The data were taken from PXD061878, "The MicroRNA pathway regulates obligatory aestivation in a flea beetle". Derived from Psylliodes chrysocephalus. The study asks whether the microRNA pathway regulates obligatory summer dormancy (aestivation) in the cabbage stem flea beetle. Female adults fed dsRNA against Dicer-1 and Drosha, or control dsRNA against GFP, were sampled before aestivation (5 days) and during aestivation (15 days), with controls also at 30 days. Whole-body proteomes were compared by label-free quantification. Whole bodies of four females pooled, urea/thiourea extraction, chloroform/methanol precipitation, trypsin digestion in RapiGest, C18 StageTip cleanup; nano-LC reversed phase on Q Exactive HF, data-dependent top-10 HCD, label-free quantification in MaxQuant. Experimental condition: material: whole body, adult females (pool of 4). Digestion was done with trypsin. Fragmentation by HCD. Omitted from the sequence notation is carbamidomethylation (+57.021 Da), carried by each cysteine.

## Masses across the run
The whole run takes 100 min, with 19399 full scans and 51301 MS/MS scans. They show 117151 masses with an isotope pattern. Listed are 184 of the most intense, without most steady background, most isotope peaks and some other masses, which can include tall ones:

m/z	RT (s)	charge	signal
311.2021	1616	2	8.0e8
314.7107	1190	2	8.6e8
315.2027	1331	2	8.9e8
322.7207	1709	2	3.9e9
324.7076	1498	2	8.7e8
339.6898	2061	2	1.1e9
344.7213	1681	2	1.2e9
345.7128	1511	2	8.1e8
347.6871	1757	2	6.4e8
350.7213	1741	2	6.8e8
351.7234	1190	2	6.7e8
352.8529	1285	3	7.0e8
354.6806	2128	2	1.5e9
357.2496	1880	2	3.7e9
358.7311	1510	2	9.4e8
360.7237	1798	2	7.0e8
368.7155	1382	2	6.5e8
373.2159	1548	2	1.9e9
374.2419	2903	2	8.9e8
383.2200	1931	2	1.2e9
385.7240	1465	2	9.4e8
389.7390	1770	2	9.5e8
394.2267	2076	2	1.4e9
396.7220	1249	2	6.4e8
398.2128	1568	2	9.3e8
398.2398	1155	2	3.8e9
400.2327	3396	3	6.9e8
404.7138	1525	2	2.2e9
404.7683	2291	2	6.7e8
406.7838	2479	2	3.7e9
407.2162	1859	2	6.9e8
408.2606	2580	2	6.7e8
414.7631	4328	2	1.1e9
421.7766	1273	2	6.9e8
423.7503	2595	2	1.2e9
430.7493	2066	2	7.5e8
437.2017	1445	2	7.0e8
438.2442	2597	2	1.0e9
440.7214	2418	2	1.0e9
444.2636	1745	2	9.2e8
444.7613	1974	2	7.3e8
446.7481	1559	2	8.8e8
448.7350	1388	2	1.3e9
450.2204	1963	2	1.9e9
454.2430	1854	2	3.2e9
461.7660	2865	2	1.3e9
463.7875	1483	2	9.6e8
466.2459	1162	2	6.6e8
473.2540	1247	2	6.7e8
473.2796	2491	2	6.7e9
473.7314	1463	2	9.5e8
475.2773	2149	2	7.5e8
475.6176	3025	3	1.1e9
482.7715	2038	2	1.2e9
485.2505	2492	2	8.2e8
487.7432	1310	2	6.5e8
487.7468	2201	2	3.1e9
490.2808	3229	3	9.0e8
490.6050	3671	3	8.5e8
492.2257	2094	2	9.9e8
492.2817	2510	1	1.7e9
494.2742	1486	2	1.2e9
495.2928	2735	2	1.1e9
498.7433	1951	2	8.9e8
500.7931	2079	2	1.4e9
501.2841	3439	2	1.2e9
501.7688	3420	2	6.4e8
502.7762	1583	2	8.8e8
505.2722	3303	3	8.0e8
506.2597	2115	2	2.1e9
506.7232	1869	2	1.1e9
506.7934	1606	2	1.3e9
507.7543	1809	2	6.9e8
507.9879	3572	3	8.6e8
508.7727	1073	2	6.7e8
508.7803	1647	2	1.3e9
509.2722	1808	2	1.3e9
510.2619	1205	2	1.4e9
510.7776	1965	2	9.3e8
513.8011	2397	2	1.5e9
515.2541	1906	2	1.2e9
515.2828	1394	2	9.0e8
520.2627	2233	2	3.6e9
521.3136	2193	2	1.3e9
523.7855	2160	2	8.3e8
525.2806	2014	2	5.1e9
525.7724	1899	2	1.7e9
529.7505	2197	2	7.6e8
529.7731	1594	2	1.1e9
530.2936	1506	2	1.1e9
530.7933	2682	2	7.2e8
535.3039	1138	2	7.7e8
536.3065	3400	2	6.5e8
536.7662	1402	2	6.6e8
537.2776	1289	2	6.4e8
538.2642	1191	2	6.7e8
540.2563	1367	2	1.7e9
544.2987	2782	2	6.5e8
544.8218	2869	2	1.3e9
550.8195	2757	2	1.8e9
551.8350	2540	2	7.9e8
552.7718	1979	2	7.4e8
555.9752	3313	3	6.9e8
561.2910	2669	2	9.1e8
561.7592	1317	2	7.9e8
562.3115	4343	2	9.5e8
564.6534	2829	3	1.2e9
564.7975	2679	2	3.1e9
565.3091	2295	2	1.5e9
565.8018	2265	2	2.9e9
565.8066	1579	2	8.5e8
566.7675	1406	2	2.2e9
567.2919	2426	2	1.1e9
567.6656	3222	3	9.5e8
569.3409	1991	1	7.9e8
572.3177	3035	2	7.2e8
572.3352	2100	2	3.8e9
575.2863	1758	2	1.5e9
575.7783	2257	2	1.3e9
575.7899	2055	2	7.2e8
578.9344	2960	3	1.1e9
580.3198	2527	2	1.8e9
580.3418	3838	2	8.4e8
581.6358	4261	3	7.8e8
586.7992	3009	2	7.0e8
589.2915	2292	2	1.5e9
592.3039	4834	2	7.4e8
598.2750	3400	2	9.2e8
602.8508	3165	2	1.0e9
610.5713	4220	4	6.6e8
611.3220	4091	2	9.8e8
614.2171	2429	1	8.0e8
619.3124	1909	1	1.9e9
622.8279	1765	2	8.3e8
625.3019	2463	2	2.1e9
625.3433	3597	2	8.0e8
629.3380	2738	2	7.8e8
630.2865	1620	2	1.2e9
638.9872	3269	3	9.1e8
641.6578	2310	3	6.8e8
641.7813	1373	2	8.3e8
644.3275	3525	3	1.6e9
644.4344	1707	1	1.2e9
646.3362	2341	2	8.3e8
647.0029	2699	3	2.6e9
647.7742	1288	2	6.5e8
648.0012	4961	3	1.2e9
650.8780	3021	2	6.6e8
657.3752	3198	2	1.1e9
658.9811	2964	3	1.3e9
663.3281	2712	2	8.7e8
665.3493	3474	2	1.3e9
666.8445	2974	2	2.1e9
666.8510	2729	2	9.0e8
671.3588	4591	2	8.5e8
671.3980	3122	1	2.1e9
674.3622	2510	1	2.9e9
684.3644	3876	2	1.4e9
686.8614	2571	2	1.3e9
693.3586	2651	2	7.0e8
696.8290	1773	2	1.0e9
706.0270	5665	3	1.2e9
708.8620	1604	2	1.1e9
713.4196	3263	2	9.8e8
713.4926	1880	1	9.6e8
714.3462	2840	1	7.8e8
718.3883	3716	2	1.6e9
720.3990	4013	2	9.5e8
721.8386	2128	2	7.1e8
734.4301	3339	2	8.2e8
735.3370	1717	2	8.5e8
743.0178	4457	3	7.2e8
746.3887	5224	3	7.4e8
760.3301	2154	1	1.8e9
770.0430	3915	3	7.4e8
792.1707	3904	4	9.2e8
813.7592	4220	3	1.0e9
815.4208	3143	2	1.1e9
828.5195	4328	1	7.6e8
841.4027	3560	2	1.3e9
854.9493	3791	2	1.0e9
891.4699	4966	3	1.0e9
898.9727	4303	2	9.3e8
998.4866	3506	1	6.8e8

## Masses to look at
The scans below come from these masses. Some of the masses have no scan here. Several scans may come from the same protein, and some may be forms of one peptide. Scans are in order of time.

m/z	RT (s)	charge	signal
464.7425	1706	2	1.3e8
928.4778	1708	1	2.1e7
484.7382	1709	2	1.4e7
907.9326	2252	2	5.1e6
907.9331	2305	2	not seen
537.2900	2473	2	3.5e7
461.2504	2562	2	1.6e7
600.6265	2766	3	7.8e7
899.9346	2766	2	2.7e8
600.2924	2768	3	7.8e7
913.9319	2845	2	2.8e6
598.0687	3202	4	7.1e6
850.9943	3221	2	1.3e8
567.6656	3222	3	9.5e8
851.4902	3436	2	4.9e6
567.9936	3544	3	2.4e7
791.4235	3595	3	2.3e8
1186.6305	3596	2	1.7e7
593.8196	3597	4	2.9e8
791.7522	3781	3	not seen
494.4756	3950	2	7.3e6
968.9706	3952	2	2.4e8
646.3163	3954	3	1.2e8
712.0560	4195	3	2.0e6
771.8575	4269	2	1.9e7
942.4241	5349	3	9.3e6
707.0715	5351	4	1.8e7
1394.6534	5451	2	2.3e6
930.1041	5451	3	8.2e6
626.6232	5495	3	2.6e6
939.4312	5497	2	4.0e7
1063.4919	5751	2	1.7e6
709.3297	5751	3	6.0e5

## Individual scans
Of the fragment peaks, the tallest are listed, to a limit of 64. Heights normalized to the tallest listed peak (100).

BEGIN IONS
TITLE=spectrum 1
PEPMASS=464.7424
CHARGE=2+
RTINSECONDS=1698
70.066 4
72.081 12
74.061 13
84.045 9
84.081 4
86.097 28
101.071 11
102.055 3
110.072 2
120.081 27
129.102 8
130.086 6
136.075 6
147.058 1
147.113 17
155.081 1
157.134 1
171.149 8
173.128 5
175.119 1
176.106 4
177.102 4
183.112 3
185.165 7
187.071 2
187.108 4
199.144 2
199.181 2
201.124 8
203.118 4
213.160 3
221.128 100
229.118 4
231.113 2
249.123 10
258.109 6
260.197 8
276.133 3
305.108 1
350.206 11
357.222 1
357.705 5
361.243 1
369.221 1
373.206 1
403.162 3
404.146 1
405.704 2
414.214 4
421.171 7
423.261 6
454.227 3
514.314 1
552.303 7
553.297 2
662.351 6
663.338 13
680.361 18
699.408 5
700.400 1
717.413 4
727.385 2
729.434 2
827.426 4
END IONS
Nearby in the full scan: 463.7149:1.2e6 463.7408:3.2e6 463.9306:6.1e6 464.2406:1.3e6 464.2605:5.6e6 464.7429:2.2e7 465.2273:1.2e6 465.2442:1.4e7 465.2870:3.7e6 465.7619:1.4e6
Peak identities: 147.113: y1+ +K, 260.197: y2+ +L, 423.261: y3+ +Y, 552.303: y4+ +E, 680.361: y5+ +Q, 827.426: y6+ +F, 414.214: y6++, 249.123: b2+ +TF, 129.102: y1-H2O+, 130.086: y1-NH3+, 662.351: y5-H2O+, 663.338: y5-NH3+, 405.704: y6-NH3++, 231.113: b2-H2O+, 74.061: a1+, 221.128: a2+, 258.109: int(QE), 276.133: int(FQ), 403.162: int(QEY-H2O), 421.171: int(QEY), 84.045: imm E-H2O, 84.081: imm K-NH3, 86.097: imm L/I, 101.071: imm Q, 102.055: imm E, 120.081: imm F, 136.075: imm Y
Best match: TFQEYLK
Match probability: 0.99
Alternatives: -
Protein: Uncharacterized protein (PSYICH_LOCUS1754, A0A9P0CJC7)

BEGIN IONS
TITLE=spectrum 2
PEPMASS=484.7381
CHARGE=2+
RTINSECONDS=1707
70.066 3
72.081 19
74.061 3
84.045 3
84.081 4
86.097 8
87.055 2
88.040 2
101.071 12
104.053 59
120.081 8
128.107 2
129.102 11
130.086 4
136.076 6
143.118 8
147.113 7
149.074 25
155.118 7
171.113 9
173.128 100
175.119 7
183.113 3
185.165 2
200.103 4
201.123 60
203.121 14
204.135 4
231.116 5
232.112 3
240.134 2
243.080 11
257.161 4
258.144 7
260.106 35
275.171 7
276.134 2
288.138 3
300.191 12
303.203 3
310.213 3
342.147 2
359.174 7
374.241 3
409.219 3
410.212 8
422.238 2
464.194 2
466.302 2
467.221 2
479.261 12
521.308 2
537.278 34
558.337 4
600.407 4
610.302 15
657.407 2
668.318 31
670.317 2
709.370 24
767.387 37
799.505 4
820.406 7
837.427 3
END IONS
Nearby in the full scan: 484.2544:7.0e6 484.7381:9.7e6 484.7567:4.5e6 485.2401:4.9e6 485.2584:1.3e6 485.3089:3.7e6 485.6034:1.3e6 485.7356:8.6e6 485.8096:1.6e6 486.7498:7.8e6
Peak identities: 147.113: y1+ +K, 275.171: y2+ +Q, 422.238: y3+ +F, 479.261: y4+ +G, 240.134: y4++, 610.302: y5+ +M, 709.370: y6+ +V, 837.427: y7+ +Q, 260.106: b2+ +MQ, 359.174: b3+ +V, 129.102: y1-H2O+, 130.086: y1-NH3+, 257.161: y2-H2O+, 258.144: y2-NH3+, 820.406: y7-NH3+, 243.080: b2-NH3+, 342.147: b3-NH3+, 232.112: a2+, 288.138: int(VMG), 464.194: int(MGFQ), 72.081: imm V, 84.045: imm Q-NH3, 84.081: imm K-NH3, 101.071: imm Q, 104.053: imm M, 120.081: imm F
Best match: MQVMGFQK
Match probability: 0.99
Alternatives: -
Protein: Uncharacterized protein (PSYICH_LOCUS1754, A0A9P0CJC7)

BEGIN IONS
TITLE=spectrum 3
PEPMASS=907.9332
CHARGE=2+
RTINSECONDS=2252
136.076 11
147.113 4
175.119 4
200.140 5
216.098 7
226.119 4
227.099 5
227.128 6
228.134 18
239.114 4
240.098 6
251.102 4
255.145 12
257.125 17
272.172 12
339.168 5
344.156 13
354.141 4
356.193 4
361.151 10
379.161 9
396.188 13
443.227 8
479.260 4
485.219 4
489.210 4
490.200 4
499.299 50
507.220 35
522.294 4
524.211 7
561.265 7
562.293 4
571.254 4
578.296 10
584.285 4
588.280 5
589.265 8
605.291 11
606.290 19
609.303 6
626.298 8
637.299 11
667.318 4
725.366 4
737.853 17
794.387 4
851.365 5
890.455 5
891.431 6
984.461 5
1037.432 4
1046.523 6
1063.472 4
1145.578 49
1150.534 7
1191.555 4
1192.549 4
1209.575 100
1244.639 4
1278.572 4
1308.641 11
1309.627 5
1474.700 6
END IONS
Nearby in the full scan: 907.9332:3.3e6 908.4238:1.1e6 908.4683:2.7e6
Peak identities: 147.113: y1+ +K, 479.260: y4+ +GFQ, 626.298: y5+ +M[+15.9949], 725.366: y6+ +V, 984.461: y8+ +MQ, 1209.575: y10+ +PQ, 605.291: y10++, 1308.641: y11+ +V, 251.102: b2+ +YS, 379.161: b3+ +Q, 507.220: b4+ +Q, 606.290: b5+ +V, 1145.578: y10-CH4SO+, 1192.549: y10-NH3+, 1244.639: y11-CH4SO+, 361.151: b3-H2O+, 489.210: b4-H2O+, 588.280: b5-H2O+, 589.265: b5-NH3+, 578.296: a5+, 344.156: int(SQQ), 356.193: int(QQV), 443.227: int(SQQV), 485.219: int(PQMQ), 584.285: int(PQMQV), 136.076: imm Y
Best match: YSQQVPQMQVM[+15.9949]GFQK
Match probability: 0.99
Alternatives: -
Protein: Uncharacterized protein (PSYICH_LOCUS1754, A0A9P0CJC7)

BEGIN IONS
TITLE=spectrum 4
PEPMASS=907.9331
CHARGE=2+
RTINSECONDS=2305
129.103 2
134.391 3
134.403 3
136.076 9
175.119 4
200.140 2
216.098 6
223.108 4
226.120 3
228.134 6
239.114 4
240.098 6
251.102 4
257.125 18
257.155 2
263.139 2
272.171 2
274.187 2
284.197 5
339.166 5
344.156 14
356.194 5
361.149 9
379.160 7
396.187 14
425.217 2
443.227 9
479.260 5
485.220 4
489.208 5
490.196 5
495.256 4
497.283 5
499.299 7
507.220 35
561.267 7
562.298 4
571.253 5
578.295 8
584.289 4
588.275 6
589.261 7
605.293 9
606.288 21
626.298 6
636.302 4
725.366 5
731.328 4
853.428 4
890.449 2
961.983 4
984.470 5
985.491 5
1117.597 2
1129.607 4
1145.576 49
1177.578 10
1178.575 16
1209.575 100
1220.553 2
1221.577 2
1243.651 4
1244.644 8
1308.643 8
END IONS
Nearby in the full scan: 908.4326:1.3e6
Same precursor as scan 3. The peaks in common include scan 3's b5+, y4+, y5+, y6+, y8+, y10+, y10++ and y11+.
Peak identities: 479.260: y4+, 626.298: y5+ +M[+15.9949], 725.366: y6+ +V, 853.428: y7+ +Q, 984.470: y8+ +M, 1209.575: y10+ +PQ, 605.293: y10++, 1308.643: y11+ +V, 251.102: b2+ +YS, 379.160: b3+ +Q, 507.220: b4+ +Q, 606.288: b5+ +V, 129.103: y1-H2O+, 562.298: y5-CH4SO+, 1145.576: y10-CH4SO+, 1244.644: y11-CH4SO+, 361.149: b3-H2O+, 489.208: b4-H2O+, 490.196: b4-NH3+, 588.275: b5-H2O+, 589.261: b5-NH3+, 223.108: a2+, 578.295: a5+, 200.140: int(QV-CO), 216.098: int(SQ), 226.120: int(PQ), 228.134: int(QV), 257.125: int(QQ), 344.156: int(SQQ), 356.194: int(QQV), 443.227: int(SQQV), 485.220: int(PQMQ), 584.289: int(PQMQV), 136.076: imm Y
Best match: YSQQVPQMQVM[+15.9949]GFQK
Match probability: 0.99
Alternatives: -
Protein: Uncharacterized protein (PSYICH_LOCUS1754, A0A9P0CJC7)

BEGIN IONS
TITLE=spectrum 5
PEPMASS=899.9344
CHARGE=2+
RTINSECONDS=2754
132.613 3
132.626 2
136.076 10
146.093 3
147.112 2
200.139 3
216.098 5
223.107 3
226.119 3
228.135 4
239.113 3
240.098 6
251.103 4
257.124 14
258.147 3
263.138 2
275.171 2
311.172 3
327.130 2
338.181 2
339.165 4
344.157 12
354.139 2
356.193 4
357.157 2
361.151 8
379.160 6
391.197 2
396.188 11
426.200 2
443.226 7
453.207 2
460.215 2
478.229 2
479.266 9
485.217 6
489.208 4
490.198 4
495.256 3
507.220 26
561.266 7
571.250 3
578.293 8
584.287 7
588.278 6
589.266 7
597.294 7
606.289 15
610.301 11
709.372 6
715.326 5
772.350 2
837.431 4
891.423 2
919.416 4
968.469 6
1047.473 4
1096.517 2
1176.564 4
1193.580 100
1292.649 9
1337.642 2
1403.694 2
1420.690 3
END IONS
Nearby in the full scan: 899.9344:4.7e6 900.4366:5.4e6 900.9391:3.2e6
Relative to scan 4, this peptide measures about 16.00 Da lighter. The peaks in common include scan 4's b2+, b3+, b4+, b5+ and y4+. Shifted by that mass: that scan's y5+ to 610.301, y6+ to 709.372, y7+ to 837.431, y8+ to 968.469, y10+ to 1193.580.
Peak identities: 147.112: y1+ +K, 275.171: y2+ +Q, 479.266: y4+ +GF, 610.301: y5+ +M, 709.372: y6+ +V, 837.431: y7+ +Q, 968.469: y8+ +M, 1193.580: y10+ +PQ, 597.294: y10++, 1292.649: y11+ +V, 251.103: b2+ +YS, 379.160: b3+ +Q, 507.220: b4+ +Q, 606.289: b5+ +V, 258.147: y2-NH3+, 1176.564: y10-NH3+, 361.151: b3-H2O+, 489.208: b4-H2O+, 490.198: b4-NH3+, 588.278: b5-H2O+, 589.266: b5-NH3+, 223.107: a2+, 578.293: a5+, 891.423: prec-NH3++, 200.139: int(QV-CO), 216.098: int(SQ), 226.119: int(PQ), 228.135: int(QV), 257.124: int(QQ), 344.157: int(SQQ), 356.193: int(QQV), 357.157: int(PQM), 443.226: int(SQQV), 485.217: int(PQMQ), 584.287: int(PQMQV), 715.326: int(PQMQVM), 136.076: imm Y
Best match: YSQQVPQMQVMGFQK
Match probability: 0.99
Alternatives: -
Protein: Uncharacterized protein (PSYICH_LOCUS1754, A0A9P0CJC7)

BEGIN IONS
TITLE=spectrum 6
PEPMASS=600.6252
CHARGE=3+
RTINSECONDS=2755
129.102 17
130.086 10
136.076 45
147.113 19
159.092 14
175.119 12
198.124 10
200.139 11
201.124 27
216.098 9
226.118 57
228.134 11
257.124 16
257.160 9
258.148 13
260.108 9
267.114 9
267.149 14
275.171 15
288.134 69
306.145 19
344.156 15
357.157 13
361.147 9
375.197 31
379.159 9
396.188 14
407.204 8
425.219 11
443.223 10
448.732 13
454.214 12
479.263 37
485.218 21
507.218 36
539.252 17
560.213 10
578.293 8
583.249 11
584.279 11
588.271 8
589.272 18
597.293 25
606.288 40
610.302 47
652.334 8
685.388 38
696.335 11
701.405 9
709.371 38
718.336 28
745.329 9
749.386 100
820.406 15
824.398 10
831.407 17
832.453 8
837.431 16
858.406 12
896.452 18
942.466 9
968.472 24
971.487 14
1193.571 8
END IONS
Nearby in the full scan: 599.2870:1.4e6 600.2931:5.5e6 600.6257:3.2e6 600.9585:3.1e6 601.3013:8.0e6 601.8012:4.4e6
Peak identities: 147.113: y1+ +K, 275.171: y2+ +Q, 479.263: y4+ +GF, 610.302: y5+ +M, 709.371: y6+ +V, 837.431: y7+ +Q, 968.472: y8+ +M, 1193.571: y10+ +PQ, 597.293: y10++, 379.159: b3+ +YSQ, 507.218: b4+ +Q, 606.288: b5+ +V, 831.407: b7+ +PQ, 129.102: y1-H2O+, 130.086: y1-NH3+, 257.160: y2-H2O+, 258.148: y2-NH3+, 820.406: y7-NH3+, 361.147: b3-H2O+, 588.271: b5-H2O+, 589.272: b5-NH3+, 578.293: a5+, 344.156: int(SQQ), 357.157: int(PQM), 443.223: int(SQQV), 485.218: int(PQMQ), 136.076: imm Y
Best match: YSQQVPQMQVMGFQK selected as M+1
Match probability: 0.99
Alternatives: -
Protein: Uncharacterized protein (PSYICH_LOCUS1754, A0A9P0CJC7)

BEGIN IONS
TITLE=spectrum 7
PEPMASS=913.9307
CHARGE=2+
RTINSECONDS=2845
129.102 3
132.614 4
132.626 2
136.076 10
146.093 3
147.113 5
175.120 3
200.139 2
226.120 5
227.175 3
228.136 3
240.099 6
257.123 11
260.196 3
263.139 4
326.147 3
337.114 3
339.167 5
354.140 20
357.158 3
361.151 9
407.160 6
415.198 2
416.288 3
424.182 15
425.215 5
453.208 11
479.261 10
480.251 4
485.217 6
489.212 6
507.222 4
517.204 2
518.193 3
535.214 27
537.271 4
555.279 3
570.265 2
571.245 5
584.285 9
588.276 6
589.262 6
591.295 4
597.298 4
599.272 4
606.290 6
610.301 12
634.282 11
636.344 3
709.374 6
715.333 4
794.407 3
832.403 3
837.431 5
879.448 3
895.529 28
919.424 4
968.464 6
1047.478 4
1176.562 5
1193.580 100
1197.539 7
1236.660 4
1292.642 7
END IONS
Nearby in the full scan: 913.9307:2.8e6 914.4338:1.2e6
Compared with scan 5, this peptide measures about 27.99 Da heavier. Shared peaks include that scan's y4+, y5+, y6+, y7+, y8+, y10+, y10++ and y11+. Moved by the same mass: scan 5's b3+ to 407.160, b4+ to 535.214, b5+ to 634.282.
Peak identities: 147.113: y1+ +K, 479.261: y4+ +GFQ, 610.301: y5+ +M, 709.374: y6+ +V, 837.431: y7+ +Q, 968.464: y8+ +M, 1193.580: y10+ +PQ, 597.298: y10++, 1292.642: y11+ +V, 832.403: y14++ +S[+27.9949]QQ, 407.160: b3+ +YS[+27.9949]Q, 535.214: b4+ +Q, 634.282: b5+ +V, 129.102: y1-H2O+, 1176.562: y10-NH3+, 517.204: b4-H2O+, 518.193: b4-NH3+, 507.222: a4+, 606.290: a5+, 200.139: int(QV-CO), 226.120: int(PQ), 228.136: int(QV), 257.123: int(QQ), 357.158: int(PQM), 485.217: int(PQMQ), 584.285: int(PQMQV), 136.076: imm Y
Best match: YS[+27.9949]QQVPQMQVMGFQK
Match probability: 0.65
Alternatives: [+27.9949]-YSQQVPQMQVMGFQK, probability 0.20
These differ only in where the modification sits.
Protein: Uncharacterized protein (PSYICH_LOCUS1754, A0A9P0CJC7)

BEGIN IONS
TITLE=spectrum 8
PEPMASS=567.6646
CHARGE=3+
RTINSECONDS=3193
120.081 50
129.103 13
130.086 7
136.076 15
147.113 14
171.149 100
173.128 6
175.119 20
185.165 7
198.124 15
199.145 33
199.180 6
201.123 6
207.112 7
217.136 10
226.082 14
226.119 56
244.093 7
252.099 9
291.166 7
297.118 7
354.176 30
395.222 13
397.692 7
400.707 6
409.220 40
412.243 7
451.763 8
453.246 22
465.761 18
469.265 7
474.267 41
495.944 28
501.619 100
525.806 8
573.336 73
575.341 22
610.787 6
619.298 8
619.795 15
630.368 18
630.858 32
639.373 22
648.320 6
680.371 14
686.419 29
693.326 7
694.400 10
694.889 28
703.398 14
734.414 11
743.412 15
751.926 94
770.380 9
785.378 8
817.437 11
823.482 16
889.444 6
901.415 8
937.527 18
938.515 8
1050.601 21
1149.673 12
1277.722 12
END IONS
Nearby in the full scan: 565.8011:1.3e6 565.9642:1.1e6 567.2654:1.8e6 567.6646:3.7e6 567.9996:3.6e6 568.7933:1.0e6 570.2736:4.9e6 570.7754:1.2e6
Peak identities: 175.119: y1+ +R, 474.267: y4+ +GLE, 573.336: y5+ +V, 686.419: y6+ +L, 823.482: y7+ +H, 412.243: y7++, 937.527: y8+ +N, 469.265: y8++, 1050.601: y9+ +L, 525.806: y9++, 1149.673: y10+ +V, 575.341: y10++, 1277.722: y11+ +Q, 639.373: y11++, 703.398: y12++ +Q, 751.926: y13++ +P, 501.619: y13+++, 199.145: b2+ +VV, 630.368: y11-H2O++, 630.858: y11-NH3++, 694.400: y12-H2O++, 694.889: y12-NH3++, 743.412: y13-NH3++, 171.149: a2+, 198.124: int(PQ-CO), 226.119: int(PQ), 354.176: int(PQQ), 453.246: int(VPQQ), 680.371: int(PQQVLN)
Best match: VVPQQVLNHLVGLER
Match probability: 0.99
Alternatives: -
Protein: Uncharacterized protein (PSYICH_LOCUS1754, A0A9P0CJC7)

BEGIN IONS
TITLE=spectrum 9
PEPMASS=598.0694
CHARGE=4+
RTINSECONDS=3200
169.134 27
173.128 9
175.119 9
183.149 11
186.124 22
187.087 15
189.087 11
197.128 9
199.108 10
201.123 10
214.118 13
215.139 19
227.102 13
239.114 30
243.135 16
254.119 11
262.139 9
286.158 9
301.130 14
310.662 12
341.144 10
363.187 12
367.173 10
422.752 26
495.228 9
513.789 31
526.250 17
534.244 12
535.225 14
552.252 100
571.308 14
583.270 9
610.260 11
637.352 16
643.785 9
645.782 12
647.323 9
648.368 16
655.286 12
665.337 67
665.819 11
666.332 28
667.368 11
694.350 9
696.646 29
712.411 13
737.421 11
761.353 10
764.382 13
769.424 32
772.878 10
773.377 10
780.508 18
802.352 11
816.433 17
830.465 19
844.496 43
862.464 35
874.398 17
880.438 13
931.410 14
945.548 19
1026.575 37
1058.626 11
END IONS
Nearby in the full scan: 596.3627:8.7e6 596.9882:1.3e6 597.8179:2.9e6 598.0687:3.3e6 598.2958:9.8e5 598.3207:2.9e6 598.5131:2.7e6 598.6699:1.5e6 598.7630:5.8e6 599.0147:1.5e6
Peak identities: 648.368: y5+, 844.496: y7+ +PV, 422.752: y7++, 945.548: y8+ +T, 1058.626: y9+ +L, 769.424: y13++, 862.464: y14++ +W, 239.114: b2+ +TH, 367.173: b4+ +GA, 495.228: b5+ +Q, 552.252: b6+ +G, 665.337: b7+ +L, 665.819: b12++, 772.878: b14++ +LT, 737.421: y13-CH4SO++, 830.465: y14-CH4SO++, 534.244: b6-H2O+, 535.225: b6-NH3+, 647.323: b7-H2O+, 169.134: int(PV-CO), 186.124: int(NV-CO), 197.128: int(PV), 199.108: int(TP), 214.118: int(NV), 215.139: int(LT), 301.130: int(WN), 773.377: b14++ iso1
Best match: THGAQGLWNVEHLTPVQM[+15.9949]LLK selected as M+1
Match probability: 0.99
Alternatives: -
Protein: Uncharacterized protein (PSYICH_LOCUS1754, A0A9P0CJC7)

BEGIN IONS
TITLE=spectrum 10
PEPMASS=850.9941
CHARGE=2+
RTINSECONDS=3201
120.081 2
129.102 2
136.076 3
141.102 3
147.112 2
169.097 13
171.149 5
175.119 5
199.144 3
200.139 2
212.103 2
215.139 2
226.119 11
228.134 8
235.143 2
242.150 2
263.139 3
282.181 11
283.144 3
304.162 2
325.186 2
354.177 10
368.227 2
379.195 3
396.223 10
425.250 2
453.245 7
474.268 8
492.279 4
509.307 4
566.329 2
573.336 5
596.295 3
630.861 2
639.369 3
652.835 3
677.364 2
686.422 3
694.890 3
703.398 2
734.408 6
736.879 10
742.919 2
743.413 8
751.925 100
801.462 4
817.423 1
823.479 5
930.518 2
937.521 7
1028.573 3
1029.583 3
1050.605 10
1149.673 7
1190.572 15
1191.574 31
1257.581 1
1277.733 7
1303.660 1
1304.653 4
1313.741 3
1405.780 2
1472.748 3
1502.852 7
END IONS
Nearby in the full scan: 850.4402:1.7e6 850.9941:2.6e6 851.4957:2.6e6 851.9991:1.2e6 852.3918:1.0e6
The same neutral mass as scan 8, in a different charge state and at about the same time. Recurring here: that scan's y7+, y8+, y9+, y10+, y11+, y11++, y12++ and y13++.
Peak identities: 175.119: y1+ +R, 304.162: y2+ +E, 474.268: y4+ +GL, 573.336: y5+ +V, 686.422: y6+ +L, 823.479: y7+ +H, 937.521: y8+ +N, 1050.605: y9+ +L, 1149.673: y10+ +V, 1277.733: y11+ +Q, 639.369: y11++, 1405.780: y12+ +Q, 703.398: y12++, 1502.852: y13+ +P, 751.925: y13++, 801.462: y14++ +V, 199.144: b2+ +VV, 630.861: y11-NH3++, 694.890: y12-NH3++, 742.919: y13-H2O++, 743.413: y13-NH3++, 171.149: a2+, 226.119: int(PQ), 354.177: int(PQQ), 453.245: int(VPQQ), 566.329: int(PQQVL)
Best match: VVPQQVLNHLVGLER
Match probability: 0.99
Alternatives: -
Protein: Uncharacterized protein (PSYICH_LOCUS1754, A0A9P0CJC7)
Probable second peptide in the scan: LNPALPDDSVCGISIK (2+, m/z 849.94): 147.112: y1+, 228.134: b2+, 325.186: b3+, 396.223: b4+, 509.307: b5+, 677.364: y6+, 1190.572: y11+, 1303.660: y12+

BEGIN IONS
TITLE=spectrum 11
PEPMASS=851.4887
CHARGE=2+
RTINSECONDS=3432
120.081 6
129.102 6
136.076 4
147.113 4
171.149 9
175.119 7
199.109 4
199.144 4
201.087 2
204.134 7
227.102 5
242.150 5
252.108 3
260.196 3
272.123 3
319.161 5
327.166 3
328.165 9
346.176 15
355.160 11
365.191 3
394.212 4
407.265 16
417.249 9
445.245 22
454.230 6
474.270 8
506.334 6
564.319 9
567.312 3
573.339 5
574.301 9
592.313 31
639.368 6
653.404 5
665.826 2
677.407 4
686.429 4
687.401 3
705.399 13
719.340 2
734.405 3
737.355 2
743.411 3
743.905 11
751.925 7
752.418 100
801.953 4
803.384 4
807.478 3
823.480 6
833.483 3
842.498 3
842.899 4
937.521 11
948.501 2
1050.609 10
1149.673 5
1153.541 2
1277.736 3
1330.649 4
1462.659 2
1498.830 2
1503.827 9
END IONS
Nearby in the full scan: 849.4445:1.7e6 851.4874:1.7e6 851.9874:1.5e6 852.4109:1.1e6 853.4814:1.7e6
Against scan 10, the neutral mass is about 0.99 Da heavier. Recurring here: that scan's y5+, y6+, y7+, y8+, y9+, y10+, y11+ and y11++. Shifted by that mass, divided by the ion's charge: that scan's y13+ to 1503.827, y13++ to 752.418, y14++ to 801.953.
Peak identities: 175.119: y1+ +R, 417.249: y3+ +LE, 474.270: y4+ +G, 573.339: y5+ +V, 686.429: y6+ +L, 823.480: y7+ +H, 937.521: y8+ +N, 1050.609: y9+ +L, 1149.673: y10+ +V, 1277.736: y11+ +Q, 639.368: y11++, 1503.827: y13+ +PQ[+0.9840], 752.418: y13++, 801.953: y14++ +V, 199.144: b2+ +VV, 743.411: y13-H2O++, 743.905: y13-NH3++, 171.149: a2+, 199.109: int(PQ[+0.9840]-CO), 227.102: int(PQ[+0.9840]), 252.108: int(NH), 355.160: int(PQ[+0.9840]Q), 365.191: int(LNH), 454.230: int(VPQ[+0.9840]Q), 567.312: int(PQ[+0.9840]QVL)
Best match: VVPQ[+0.9840]QVLNHLVGLER
Match probability: 0.98
Alternatives: -
Protein: Uncharacterized protein (PSYICH_LOCUS1754, A0A9P0CJC7)

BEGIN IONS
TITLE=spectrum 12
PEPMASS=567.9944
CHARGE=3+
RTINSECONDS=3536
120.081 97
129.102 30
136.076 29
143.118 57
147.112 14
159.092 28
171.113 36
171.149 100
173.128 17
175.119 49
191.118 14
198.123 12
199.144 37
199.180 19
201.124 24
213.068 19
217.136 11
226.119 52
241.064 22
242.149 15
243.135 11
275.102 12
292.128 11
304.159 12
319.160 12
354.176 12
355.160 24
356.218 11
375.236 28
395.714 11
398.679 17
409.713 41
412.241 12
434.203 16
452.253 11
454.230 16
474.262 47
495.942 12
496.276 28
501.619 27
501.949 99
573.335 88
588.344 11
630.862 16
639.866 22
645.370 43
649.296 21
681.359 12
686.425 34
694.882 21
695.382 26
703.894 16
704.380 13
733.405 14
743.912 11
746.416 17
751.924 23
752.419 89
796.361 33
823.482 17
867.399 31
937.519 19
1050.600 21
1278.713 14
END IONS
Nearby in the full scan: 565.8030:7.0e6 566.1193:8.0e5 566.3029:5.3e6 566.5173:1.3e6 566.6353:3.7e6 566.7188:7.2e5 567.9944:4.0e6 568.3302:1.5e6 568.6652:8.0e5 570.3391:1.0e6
The same neutral mass as scan 11, at another charge, but 2 min later. A modification may sit on another residue here, which would move the fragments between the two sites. Recurring here: scan 11's y1+, y4+, y5+, y6+, y7+, y8+, y9+ and y13++.
Peak identities: 175.119: y1+ +R, 304.159: y2+ +E, 474.262: y4+ +GL, 573.335: y5+ +V, 686.425: y6+ +L, 823.482: y7+ +H, 412.241: y7++, 937.519: y8+ +N, 1050.600: y9+ +L, 1278.713: y11+ +Q[+0.9840]V, 639.866: y11++, 703.894: y12++ +Q, 752.419: y13++ +P, 501.949: y13+++, 199.144: b2+ +VV, 630.862: y11-H2O++, 694.882: y12-H2O++, 695.382: y12-NH3++, 743.912: y13-NH3++, 171.149: a2+, 355.160: int(PQQ[+0.9840]), 454.230: int(VPQQ[+0.9840]), 681.359: int(PQQ[+0.9840]VLN)
Best match: VVPQQ[+0.9840]VLNHLVGLER
Match probability: 0.95
Alternatives: -
Protein: Uncharacterized protein (PSYICH_LOCUS1754, A0A9P0CJC7)

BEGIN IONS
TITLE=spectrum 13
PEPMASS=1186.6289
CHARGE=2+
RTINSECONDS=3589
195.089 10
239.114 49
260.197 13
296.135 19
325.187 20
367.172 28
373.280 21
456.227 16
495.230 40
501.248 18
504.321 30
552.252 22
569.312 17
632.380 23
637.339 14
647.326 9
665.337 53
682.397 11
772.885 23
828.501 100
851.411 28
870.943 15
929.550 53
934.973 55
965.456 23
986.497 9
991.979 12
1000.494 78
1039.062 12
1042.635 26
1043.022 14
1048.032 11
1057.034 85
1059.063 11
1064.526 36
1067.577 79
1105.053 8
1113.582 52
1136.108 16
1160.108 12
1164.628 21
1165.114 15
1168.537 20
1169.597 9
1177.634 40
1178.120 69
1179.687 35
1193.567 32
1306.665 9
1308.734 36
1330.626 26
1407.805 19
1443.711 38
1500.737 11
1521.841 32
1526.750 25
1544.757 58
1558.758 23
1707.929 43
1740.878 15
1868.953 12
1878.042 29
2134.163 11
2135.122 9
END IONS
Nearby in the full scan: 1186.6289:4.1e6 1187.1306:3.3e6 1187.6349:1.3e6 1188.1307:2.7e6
Peak identities: 260.197: y2+ +LK, 373.280: y3+ +L, 504.321: y4+ +M, 632.380: y5+ +Q, 828.501: y7+ +PV, 929.550: y8+ +T, 1042.635: y9+ +L, 1179.687: y10+ +H, 1308.734: y11+ +E, 1407.805: y12+ +V, 1521.841: y13+ +N, 1707.929: y14+ +W, 1878.042: y16+ +GL, 1039.062: y18++ +AQ, 2134.163: y19+ +G, 1067.577: y19++, 1136.108: y20++ +H, 239.114: b2+ +TH, 296.135: b3+ +G, 367.172: b4+ +A, 495.230: b5+ +Q, 552.252: b6+ +G, 665.337: b7+ +L, 851.411: b8+ +W, 965.456: b9+ +N, 1064.526: b10+ +V, 1193.567: b11+ +E, 1330.626: b12+ +H, 1443.711: b13+ +L, 1544.757: b14+ +T, 772.885: b14++, 1740.878: b16+ +PV, 870.943: b16++, 1868.953: b17+ +Q, 934.973: b17++, 1000.494: b18++ +M, 1057.034: b19++ +L, 1113.582: b20++ +L, 1059.063: y19-NH3++, 647.326: b7-H2O+, 1526.750: b14-H2O+, 991.979: b18-NH3++, 1048.032: b19-H2O++, 637.339: a7+, 1177.634: prec-H2O++, 1178.120: prec-NH3++, 195.089: int(HG), 325.187: int(PVQ), 456.227: int(PVQM), 569.312: int(PVQML), 682.397: int(PVQMLL)
Best match: THGAQGLWNVEHLTPVQMLLK
Match probability: 0.99
Alternatives: -
Protein: Uncharacterized protein (PSYICH_LOCUS1754, A0A9P0CJC7)

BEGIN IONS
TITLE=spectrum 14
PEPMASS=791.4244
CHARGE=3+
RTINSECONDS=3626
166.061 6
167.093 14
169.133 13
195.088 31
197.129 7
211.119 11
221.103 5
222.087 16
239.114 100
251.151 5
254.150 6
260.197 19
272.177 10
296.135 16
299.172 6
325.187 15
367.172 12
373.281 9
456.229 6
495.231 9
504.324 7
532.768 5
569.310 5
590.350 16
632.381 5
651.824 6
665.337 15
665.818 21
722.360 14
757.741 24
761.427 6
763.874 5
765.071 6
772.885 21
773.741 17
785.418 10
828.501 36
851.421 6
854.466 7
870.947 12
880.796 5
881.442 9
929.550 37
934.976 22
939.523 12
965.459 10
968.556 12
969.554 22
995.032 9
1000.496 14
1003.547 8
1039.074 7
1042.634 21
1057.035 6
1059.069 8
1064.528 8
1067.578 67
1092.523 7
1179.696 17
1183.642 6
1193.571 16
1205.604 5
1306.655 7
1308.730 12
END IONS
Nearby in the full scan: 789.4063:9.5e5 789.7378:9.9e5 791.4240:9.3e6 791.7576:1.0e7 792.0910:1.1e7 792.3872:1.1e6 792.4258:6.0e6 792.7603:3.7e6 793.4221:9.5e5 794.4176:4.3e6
Same neutral mass as scan 13, at another charge. The peaks in common include scan 13's y5+, y7+, y8+, y9+, y10+, y11+, y18++ and y19++.
Peak identities: 260.197: y2+ +LK, 373.281: y3+ +L, 504.324: y4+ +M, 632.381: y5+ +Q, 828.501: y7+ +PV, 929.550: y8+ +T, 1042.634: y9+ +L, 1179.696: y10+ +H, 590.350: y10++, 1308.730: y11+ +E, 761.427: y13++ +NV, 854.466: y14++ +W, 939.523: y16++ +GL, 1003.547: y17++ +Q, 1039.074: y18++ +A, 1067.578: y19++ +G, 757.741: y20+++ +H, 239.114: b2+ +TH, 296.135: b3+ +G, 367.172: b4+ +A, 495.231: b5+ +Q, 665.337: b7+ +GL, 851.421: b8+ +W, 965.459: b9+ +N, 1064.528: b10+ +V, 532.768: b10++, 1193.571: b11+ +E, 665.818: b12++ +H, 722.360: b13++ +L, 772.885: b14++ +T, 870.947: b16++ +PV, 934.976: b17++ +Q, 1000.496: b18++ +M, 1057.035: b19++ +L, 995.032: y17-NH3++, 1059.069: y19-NH3++, 221.103: b2-H2O+, 763.874: b14-H2O++, 211.119: a2+, 785.418: prec-H2O+++, 167.093: int(HG-CO), 169.133: int(PV-CO), 195.088: int(HG), 197.129: int(PV), 251.151: int(HL), 299.172: int(QGL), 325.187: int(PVQ), 456.229: int(PVQM), 569.310: int(PVQML)
Best match: THGAQGLWNVEHLTPVQMLLK
Match probability: 0.99
Alternatives: -
Protein: Uncharacterized protein (PSYICH_LOCUS1754, A0A9P0CJC7)

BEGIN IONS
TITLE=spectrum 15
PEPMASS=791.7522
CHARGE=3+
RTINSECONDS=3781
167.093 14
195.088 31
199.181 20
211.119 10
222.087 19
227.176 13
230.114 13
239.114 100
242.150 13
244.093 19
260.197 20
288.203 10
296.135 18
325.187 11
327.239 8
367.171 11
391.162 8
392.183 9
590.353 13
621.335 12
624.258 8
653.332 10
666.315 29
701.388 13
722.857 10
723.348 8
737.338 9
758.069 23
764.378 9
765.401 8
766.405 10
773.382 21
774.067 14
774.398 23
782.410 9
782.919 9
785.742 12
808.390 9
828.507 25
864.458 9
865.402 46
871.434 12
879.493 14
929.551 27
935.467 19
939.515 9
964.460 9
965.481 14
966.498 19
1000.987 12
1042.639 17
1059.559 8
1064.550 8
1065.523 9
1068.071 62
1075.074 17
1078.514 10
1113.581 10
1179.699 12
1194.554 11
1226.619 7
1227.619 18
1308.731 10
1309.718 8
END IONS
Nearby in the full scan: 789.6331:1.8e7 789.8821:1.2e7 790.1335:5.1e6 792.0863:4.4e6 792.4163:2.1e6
Against scan 14, the neutral mass is about 0.98 Da heavier. The peaks in common include that scan's y2+, y7+, y8+, y9+, y10+, y10++, y11+ and y16++. Moved by the same mass, divided by the ion's charge: that scan's b7+ to 666.315, b10+ to 1065.523, b11+ to 1194.554, b13++ to 722.857, b14++ to 773.382.
Peak identities: 260.197: y2+ +LK, 828.507: y7+, 929.551: y8+ +T, 1042.639: y9+ +L, 1179.699: y10+ +H, 590.353: y10++, 1308.731: y11+ +E, 939.515: y16++, 1068.071: y19++ +GAQ[+0.9840], 758.069: y20+++ +H, 239.114: b2+ +TH, 296.135: b3+ +G, 367.171: b4+ +A, 666.315: b7+ +Q[+0.9840]GL, 1065.523: b10+ +WNV, 1194.554: b11+ +E, 722.857: b13++ +HL, 773.382: b14++ +T, 871.434: b16++ +PV, 935.467: b17++ +Q, 1000.987: b18++ +M, 1059.559: y19-NH3++, 764.378: b14-H2O++, 211.119: a2+, 785.742: prec-H2O+++, 167.093: int(HG-CO), 195.088: int(HG), 199.181: int(LL-CO), 227.176: int(LL), 325.187: int(PVQ)
Best match: THGAQ[+0.9840]GLWNVEHLTPVQMLLK
Match probability: 0.75
Alternatives: THGAQGLWN[+0.9840]VEHLTPVQMLLK, probability 0.25
These differ only in where the modification sits.
Protein: Uncharacterized protein (PSYICH_LOCUS1754, A0A9P0CJC7)

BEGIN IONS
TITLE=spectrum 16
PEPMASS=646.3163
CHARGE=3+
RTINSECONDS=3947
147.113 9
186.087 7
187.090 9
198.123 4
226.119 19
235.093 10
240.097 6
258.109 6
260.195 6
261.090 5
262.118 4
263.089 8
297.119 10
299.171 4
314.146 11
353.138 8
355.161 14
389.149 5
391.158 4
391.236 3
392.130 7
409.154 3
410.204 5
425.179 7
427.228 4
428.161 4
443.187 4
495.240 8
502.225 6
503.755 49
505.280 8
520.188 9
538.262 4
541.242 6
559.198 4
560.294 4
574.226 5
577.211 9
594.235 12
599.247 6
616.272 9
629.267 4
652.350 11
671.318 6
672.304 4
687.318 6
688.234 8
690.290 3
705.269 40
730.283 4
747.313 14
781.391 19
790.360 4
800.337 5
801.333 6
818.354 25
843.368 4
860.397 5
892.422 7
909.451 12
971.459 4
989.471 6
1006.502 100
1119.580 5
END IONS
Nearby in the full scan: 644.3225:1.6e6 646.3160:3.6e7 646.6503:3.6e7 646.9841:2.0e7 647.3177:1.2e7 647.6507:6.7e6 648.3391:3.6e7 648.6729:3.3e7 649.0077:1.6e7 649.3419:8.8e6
Peak identities: 147.113: y1+ +K, 260.195: y2+ +L, 391.236: y3+ +M, 505.280: y4+ +N, 652.350: y5+ +F, 781.391: y6+ +E, 909.451: y7+ +Q, 1006.502: y8+ +P, 503.755: y8++, 1119.580: y9+ +L, 560.294: y9++, 263.089: b2+ +MM, 392.130: b3+ +E, 520.188: b4+ +Q, 577.211: b5+ +G, 705.269: b6+ +Q, 818.354: b7+ +I, 892.422: y7-NH3+, 989.471: y8-NH3+, 495.240: y8-NH3++, 559.198: b5-H2O+, 800.337: b7-H2O+, 801.333: b7-NH3+, 235.093: a2+, 790.360: a7+, 186.087: int(QG), 198.123: int(PQ-CO), 226.119: int(PQ), 240.097: int(EQ-H2O), 258.109: int(EQ), 261.090: int(ME), 262.118: int(FN), 299.171: int(GQI), 314.146: int(QGQ), 355.161: int(PQE), 389.149: int(MEQ), 427.228: int(QGQI), 443.187: int(EQGQ), 616.272: int(PQEFN), 747.313: int(PQEFNM)
Best match: MMEQGQILPQEFNMLK
Match probability: 0.99
Alternatives: -
Protein: Uncharacterized protein (PSYICH_LOCUS1754, A0A9P0CJC7)

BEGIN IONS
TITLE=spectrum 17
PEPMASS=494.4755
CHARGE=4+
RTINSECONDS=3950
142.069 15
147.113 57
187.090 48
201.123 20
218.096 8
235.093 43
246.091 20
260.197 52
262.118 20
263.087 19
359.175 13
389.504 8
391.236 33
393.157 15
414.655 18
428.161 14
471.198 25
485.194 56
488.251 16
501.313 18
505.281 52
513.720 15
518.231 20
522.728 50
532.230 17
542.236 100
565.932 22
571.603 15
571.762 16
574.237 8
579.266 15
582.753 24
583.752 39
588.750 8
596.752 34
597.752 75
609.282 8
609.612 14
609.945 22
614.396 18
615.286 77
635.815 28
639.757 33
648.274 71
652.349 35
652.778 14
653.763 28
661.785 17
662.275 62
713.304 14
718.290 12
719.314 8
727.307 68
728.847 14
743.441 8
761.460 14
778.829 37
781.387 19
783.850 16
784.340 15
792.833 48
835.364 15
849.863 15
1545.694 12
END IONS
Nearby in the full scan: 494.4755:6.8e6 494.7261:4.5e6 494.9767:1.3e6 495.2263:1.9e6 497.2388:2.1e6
Relative to scan 16, this peptide measures about 37.95 Da heavier. The peaks in common include that scan's b2+, y1+, y2+, y3+, y4+ and y5+. Moved by the same mass, divided by the ion's charge: that scan's y8++ to 522.728, y9++ to 579.266.
Peak identities: 147.113: y1+ +K, 260.197: y2+ +L, 391.236: y3+ +M, 505.281: y4+ +N, 652.349: y5+ +F, 522.728: y8++ +PQE[+37.9469], 579.266: y9++ +L, 635.815: y10++ +I, 263.087: b2+ +MM, 488.251: y4-NH3+, 513.720: y8-H2O++, 235.093: a2+, 359.175: int(NML), 393.157: int(FNM)
Best match: MMEQGQILPQEFNMLK and a calcium ion in place of two protons (+37.947 Da), position not fixed by the fragments
Match probability: 0.90
Alternatives: -
Protein: Uncharacterized protein (PSYICH_LOCUS1754, A0A9P0CJC7)

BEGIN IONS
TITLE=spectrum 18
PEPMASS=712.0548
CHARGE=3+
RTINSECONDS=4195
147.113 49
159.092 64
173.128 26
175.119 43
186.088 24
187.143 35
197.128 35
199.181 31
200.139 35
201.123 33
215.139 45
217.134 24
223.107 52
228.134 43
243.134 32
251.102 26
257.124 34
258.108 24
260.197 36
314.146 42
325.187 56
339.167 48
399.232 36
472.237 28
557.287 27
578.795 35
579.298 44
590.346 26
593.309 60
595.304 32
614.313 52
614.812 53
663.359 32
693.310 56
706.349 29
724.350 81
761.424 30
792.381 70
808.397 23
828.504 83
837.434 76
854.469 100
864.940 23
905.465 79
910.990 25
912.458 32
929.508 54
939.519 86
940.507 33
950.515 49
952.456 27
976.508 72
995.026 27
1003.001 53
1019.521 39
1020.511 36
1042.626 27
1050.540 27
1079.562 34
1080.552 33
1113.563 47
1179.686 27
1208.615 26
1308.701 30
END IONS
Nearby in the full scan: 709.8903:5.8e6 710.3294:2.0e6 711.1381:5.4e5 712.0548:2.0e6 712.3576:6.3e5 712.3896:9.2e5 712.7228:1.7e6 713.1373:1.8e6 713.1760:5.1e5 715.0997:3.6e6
Relative to scan 13, this peptide measures about 238.10 Da lighter. Shared peaks include scan 13's y2+, y7+, y9+ and y10+. Shifted by that mass: scan 13's b5+ to 257.124 (b3+ here), b6+ to 314.146 (b4+ here).
Peak identities: 147.113: y1+ +K, 260.197: y2+ +L, 187.143: y3++ +L, 828.504: y7+, 1042.626: y9+ +LT, 1179.686: y10+ +H, 590.346: y10++, 761.424: y13++ +NVE, 854.469: y14++ +W, 939.519: y16++ +GL, 257.124: b3+ +GAQ, 314.146: b4+ +G, 995.026: y17-NH3++, 595.304: b6-H2O+, 808.397: b8-H2O+, 325.187: int(PVQ), 159.092: imm W
Best match: GAQGLWNVEHLTPVQMLLK
Match probability: 0.99
Alternatives: -
Protein: Uncharacterized protein (PSYICH_LOCUS1754, A0A9P0CJC7)

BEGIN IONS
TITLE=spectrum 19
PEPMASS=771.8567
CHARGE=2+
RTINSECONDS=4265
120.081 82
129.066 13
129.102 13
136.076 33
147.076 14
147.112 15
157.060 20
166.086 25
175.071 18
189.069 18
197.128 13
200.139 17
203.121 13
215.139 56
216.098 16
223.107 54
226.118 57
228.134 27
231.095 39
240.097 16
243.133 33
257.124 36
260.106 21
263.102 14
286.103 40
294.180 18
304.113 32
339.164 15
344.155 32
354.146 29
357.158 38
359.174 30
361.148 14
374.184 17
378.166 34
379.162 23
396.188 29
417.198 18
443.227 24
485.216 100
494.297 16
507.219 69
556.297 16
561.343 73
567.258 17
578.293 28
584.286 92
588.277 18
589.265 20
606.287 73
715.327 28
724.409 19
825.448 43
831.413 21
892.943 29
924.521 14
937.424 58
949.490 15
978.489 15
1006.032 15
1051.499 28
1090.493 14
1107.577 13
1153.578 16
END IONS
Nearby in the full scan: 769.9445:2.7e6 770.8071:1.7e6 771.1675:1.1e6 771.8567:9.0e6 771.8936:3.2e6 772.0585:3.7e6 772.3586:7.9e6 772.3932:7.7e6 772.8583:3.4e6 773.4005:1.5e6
Compared with scan 5, the neutral mass is about 256.16 Da lighter. Recurring here: that scan's b3+, b4+ and b5+. Moved by the same mass: that scan's y4+ to 223.107 (y2+ here), y5+ to 354.146 (y3+ here), y10+ to 937.424 (y8+ here).
Peak identities: 166.086: y1+ +F, 223.107: y2+ +G, 354.146: y3+ +M, 937.424: y8+, 379.162: b3+ +YSQ, 507.219: b4+ +Q, 606.287: b5+ +V, 1090.493: b9+, 361.148: b3-H2O+, 588.277: b5-H2O+, 589.265: b5-NH3+, 578.293: a5+, 344.155: int(SQQ), 357.158: int(PQM), 359.174: int(MQV), 443.227: int(SQQV), 485.216: int(PQMQ), 584.286: int(PQMQV), 715.327: int(PQMQVM), 120.081: imm F, 136.076: imm Y
Best match: YSQQVPQMQVMGF
Match probability: 0.99
Alternatives: -
Protein: Uncharacterized protein (PSYICH_LOCUS1754, A0A9P0CJC7)

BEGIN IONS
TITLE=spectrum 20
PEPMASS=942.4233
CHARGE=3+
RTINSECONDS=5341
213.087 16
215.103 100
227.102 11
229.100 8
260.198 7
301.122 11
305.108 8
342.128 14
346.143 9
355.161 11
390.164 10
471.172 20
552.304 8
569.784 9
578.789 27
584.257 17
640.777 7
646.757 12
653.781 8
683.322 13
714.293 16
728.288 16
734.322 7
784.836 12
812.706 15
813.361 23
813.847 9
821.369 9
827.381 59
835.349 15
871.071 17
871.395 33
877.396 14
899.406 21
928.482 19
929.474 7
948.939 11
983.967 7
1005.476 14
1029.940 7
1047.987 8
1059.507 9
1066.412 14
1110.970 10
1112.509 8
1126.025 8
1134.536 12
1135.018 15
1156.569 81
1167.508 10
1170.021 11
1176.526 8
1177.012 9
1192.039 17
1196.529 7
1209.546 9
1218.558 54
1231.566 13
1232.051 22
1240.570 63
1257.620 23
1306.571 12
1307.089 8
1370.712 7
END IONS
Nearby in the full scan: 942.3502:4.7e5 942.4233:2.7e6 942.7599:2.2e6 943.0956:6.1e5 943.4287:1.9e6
Peak identities: 260.198: y2+ +LK, 552.304: y4+ +EY, 928.482: y7+ +TFQ, 1059.507: y8+ +M, 1156.569: y9+ +P, 578.789: y9++, 1257.620: y10+ +T, 1370.712: y11+ +L, 899.406: y14++ +PE[+37.9469]Y, 948.939: y15++ +V, 1005.476: y16++ +I, 1134.536: y18++ +EE, 1192.039: y19++ +D, 1240.570: y20++ +P, 827.381: y20+++, 215.103: b2+ +DV, 346.143: b3+ +M, 569.784: y9-H2O++, 1126.025: y18-NH3++, 1231.566: y20-H2O++, 1232.051: y20-NH3++, 213.087: int(PD), 229.100: int(MP), 342.128: int(PDE), 471.172: int(PDEE), 584.257: int(PDEEI), 683.322: int(PDEEIV), 734.322: int(PMTFQE)
Best match: DVMPDEEIVPEYLTPMTFQEYLK and a calcium ion in place of two protons (+37.947 Da), position not fixed by the fragments
Match probability: 0.90
Alternatives: -
Protein: Uncharacterized protein (PSYICH_LOCUS1754, A0A9P0CJC7)

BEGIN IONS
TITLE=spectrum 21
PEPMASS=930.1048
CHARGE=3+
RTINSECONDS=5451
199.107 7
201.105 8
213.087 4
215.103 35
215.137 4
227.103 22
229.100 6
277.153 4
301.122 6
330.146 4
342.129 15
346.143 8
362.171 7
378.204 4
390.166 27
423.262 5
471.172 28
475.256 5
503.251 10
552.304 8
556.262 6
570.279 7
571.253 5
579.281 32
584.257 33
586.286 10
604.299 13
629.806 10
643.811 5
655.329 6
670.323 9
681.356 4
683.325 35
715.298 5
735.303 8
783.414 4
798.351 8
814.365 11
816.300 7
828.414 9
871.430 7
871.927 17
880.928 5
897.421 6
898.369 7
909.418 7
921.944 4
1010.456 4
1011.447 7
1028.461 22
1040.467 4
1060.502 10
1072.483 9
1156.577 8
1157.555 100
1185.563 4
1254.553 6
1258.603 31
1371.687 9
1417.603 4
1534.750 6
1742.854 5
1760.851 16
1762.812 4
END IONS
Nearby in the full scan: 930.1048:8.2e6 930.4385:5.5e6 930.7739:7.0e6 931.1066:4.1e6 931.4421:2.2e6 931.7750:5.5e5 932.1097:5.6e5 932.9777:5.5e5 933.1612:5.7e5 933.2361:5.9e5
Relative to scan 20, this peptide measures about 36.96 Da lighter. The peaks in common include scan 20's b2+, b3+ and y4+. Moved by the same mass, divided by the ion's charge: that scan's y14++ to 880.928.
Peak identities: 423.262: y3+ +YLK, 552.304: y4+ +E, 828.414: y6+ +FQ[+0.9840], 1060.502: y8+ +MT, 1157.555: y9+ +P, 579.281: y9++, 1258.603: y10+ +T, 629.806: y10++, 1371.687: y11+ +L, 1534.750: y12+ +Y, 1760.851: y14+ +PE, 880.928: y14++, 215.103: b2+ +DV, 346.143: b3+ +M, 1028.461: b9+, 1254.553: b11+ +PE, 570.279: y9-H2O++, 871.927: y14-H2O++, 921.944: y15-NH3++, 1010.456: b9-H2O+, 199.107: int(TP), 201.105: int(MP-CO), 213.087: int(PD), 215.137: int(LT), 227.103: int(PE), 229.100: int(MP), 277.153: int(YL), 330.146: int(TPM), 342.129: int(PDE), 378.204: int(YLT), 390.166: int(PEY), 471.172: int(PDEE), 475.256: int(YLTP), 503.251: int(PEYL), 584.257: int(PDEEI), 604.299: int(PEYLT), 683.325: int(PDEEIV), 735.303: int(PMTFQ[+0.9840]E)
Best match: DVMPDEEIVPEYLTPMTFQ[+0.9840]EYLK
Match probability: 0.99
Alternatives: -
Protein: Uncharacterized protein (PSYICH_LOCUS1754, A0A9P0CJC7)

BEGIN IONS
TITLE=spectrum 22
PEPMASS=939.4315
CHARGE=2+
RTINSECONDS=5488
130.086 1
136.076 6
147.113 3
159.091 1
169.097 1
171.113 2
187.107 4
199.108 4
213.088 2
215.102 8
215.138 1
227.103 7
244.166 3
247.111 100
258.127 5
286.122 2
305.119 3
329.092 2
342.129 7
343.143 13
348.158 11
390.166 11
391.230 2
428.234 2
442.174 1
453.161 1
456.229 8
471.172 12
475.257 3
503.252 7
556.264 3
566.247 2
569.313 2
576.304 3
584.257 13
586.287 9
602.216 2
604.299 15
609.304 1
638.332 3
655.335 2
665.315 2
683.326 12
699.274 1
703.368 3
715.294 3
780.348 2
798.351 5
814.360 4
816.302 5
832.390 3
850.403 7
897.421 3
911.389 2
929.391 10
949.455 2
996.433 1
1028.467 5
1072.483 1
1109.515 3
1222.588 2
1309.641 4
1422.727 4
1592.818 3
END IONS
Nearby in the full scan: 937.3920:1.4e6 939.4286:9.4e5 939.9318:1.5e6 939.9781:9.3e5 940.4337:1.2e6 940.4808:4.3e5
Relative to scan 21, the neutral mass is about 910.44 Da lighter. The peaks in common include scan 21's b2+ and b9+. Shifted by that mass: scan 21's y9+ to 247.111 (y2+ here), y10+ to 348.158 (y3+ here), y14+ to 850.403 (y7+ here).
Peak identities: 247.111: y2+ +PM, 348.158: y3+ +T, 850.403: y7+, 215.102: b2+ +DV, 816.302: b7+, 929.391: b8+ +I, 1028.467: b9+ +V, 832.390: y7-H2O+, 911.389: b8-H2O+, 187.107: a2+, 171.113: int(TP-CO), 199.108: int(TP), 213.088: int(PD), 215.138: int(LT), 227.103: int(PE), 342.129: int(PDE), 390.166: int(PEY), 471.172: int(PDEE), 475.257: int(YLTP), 503.252: int(PEYL), 584.257: int(PDEEI), 604.299: int(PEYLT), 683.326: int(PDEEIV), 136.076: imm Y
Best match: DVMPDEEIVPEYLTPM
Match probability: 0.85
Alternatives: -
Protein: Uncharacterized protein (PSYICH_LOCUS1754, A0A9P0CJC7)

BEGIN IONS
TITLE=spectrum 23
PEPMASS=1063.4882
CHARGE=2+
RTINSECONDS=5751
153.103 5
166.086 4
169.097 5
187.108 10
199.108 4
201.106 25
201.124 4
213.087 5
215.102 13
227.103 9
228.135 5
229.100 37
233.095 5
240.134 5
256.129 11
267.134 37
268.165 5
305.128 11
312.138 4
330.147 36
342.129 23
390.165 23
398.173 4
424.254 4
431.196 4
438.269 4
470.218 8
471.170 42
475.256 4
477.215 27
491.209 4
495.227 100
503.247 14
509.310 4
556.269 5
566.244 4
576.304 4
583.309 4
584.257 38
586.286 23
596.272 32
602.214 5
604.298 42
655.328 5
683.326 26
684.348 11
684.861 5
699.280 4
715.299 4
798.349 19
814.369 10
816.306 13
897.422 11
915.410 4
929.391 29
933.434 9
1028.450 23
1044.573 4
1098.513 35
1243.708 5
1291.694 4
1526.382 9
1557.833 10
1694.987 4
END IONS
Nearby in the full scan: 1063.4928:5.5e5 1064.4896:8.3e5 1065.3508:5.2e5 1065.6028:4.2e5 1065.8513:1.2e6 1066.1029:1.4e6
Against scan 22, the neutral mass is about 248.11 Da heavier. Recurring here: that scan's b2+, b7+, b8+ and b9+. Shifted by that mass: scan 22's y2+ to 495.227 (y4+ here), y3+ to 596.272 (y5+ here), y7+ to 1098.513 (y9+ here).
Peak identities: 166.086: y1+ +F, 267.134: y2+ +T, 398.173: y3+ +M, 495.227: y4+ +P, 596.272: y5+ +T, 1098.513: y9+, 215.102: b2+ +DV, 816.306: b7+, 929.391: b8+ +I, 1028.450: b9+ +V, 477.215: y4-H2O+, 187.108: a2+, 312.138: int(TPM-H2O), 330.147: int(TPM), 342.129: int(PDE), 390.165: int(PEY), 431.196: int(TPMT), 471.170: int(PDEE), 475.256: int(YLTP), 503.247: int(PEYL), 584.257: int(PDEEI), 604.298: int(PEYLT), 683.326: int(PDEEIV)
Best match: DVMPDEEIVPEYLTPMTF
Match probability: 0.99
Alternatives: -
Protein: Uncharacterized protein (PSYICH_LOCUS1754, A0A9P0CJC7)

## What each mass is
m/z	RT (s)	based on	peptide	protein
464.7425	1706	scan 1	TFQEYLK	Uncharacterized protein (A0A9P0CJC7)
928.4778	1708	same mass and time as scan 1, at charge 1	TFQEYLK	Uncharacterized protein (A0A9P0CJC7)
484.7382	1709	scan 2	MQVMGFQK	Uncharacterized protein (A0A9P0CJC7)
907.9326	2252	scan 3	YSQQVPQMQVM[+15.9949]GFQK	Uncharacterized protein (A0A9P0CJC7)
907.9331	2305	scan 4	YSQQVPQMQVM[+15.9949]GFQK	Uncharacterized protein (A0A9P0CJC7)
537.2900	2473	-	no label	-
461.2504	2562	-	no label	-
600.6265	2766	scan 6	YSQQVPQMQVMGFQK selected as M+1	Uncharacterized protein (A0A9P0CJC7)
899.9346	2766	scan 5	YSQQVPQMQVMGFQK	Uncharacterized protein (A0A9P0CJC7)
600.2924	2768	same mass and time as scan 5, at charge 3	YSQQVPQMQVMGFQK	Uncharacterized protein (A0A9P0CJC7)
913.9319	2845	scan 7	YS[+27.9949]QQVPQMQVMGFQK (site uncertain)	Uncharacterized protein (A0A9P0CJC7)
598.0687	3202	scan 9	THGAQGLWNVEHLTPVQM[+15.9949]LLK selected as M+1	Uncharacterized protein (A0A9P0CJC7)
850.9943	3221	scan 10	VVPQQVLNHLVGLER	Uncharacterized protein (A0A9P0CJC7)
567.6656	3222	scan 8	VVPQQVLNHLVGLER	Uncharacterized protein (A0A9P0CJC7)
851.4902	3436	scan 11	VVPQ[+0.9840]QVLNHLVGLER	Uncharacterized protein (A0A9P0CJC7)
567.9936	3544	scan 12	VVPQQ[+0.9840]VLNHLVGLER	Uncharacterized protein (A0A9P0CJC7)
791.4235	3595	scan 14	THGAQGLWNVEHLTPVQMLLK	Uncharacterized protein (A0A9P0CJC7)
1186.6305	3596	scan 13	THGAQGLWNVEHLTPVQMLLK	Uncharacterized protein (A0A9P0CJC7)
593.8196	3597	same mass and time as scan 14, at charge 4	THGAQGLWNVEHLTPVQMLLK	Uncharacterized protein (A0A9P0CJC7)
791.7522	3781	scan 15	THGAQ[+0.9840]GLWNVEHLTPVQMLLK (site uncertain)	Uncharacterized protein (A0A9P0CJC7)
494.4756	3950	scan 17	MMEQGQILPQEFNMLK with a calcium ion in place of two protons (+37.947 Da); the site is not settled	Uncharacterized protein (A0A9P0CJC7)
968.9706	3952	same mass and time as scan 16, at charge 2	MMEQGQILPQEFNMLK	Uncharacterized protein (A0A9P0CJC7)
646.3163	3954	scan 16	MMEQGQILPQEFNMLK	Uncharacterized protein (A0A9P0CJC7)
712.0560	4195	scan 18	GAQGLWNVEHLTPVQMLLK	Uncharacterized protein (A0A9P0CJC7)
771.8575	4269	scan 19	YSQQVPQMQVMGF	Uncharacterized protein (A0A9P0CJC7)
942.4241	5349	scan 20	DVMPDEEIVPEYLTPMTFQEYLK + a calcium ion in place of two protons (+37.947 Da) (site open)	Uncharacterized protein (A0A9P0CJC7)
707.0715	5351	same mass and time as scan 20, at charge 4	DVMPDEEIVPEYLTPMTFQEYLK with a calcium ion in place of two protons (+37.947 Da); the site is not settled	Uncharacterized protein (A0A9P0CJC7)
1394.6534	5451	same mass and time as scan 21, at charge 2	DVMPDEEIVPEYLTPMTFQ[+0.9840]EYLK	Uncharacterized protein (A0A9P0CJC7)
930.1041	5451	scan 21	DVMPDEEIVPEYLTPMTFQ[+0.9840]EYLK	Uncharacterized protein (A0A9P0CJC7)
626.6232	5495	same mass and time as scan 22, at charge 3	DVMPDEEIVPEYLTPM	Uncharacterized protein (A0A9P0CJC7)
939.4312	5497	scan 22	DVMPDEEIVPEYLTPM	Uncharacterized protein (A0A9P0CJC7)
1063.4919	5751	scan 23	DVMPDEEIVPEYLTPMTF	Uncharacterized protein (A0A9P0CJC7)
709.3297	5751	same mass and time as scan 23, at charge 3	DVMPDEEIVPEYLTPMTF	Uncharacterized protein (A0A9P0CJC7)

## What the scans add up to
- Scans 1, 2, 3, 4, 5, 6, 7, 8, 9, 10, 11, 12, 13, 14, 15, 16, 17, 18, 19, 20, 21, 22 and 23: 11 peptides of Uncharacterized protein (PSYICH_LOCUS1754, A0A9P0CJC7). These scans cover residues 200-222, 225-245, 279-293 and 423-453 of its 466 residues.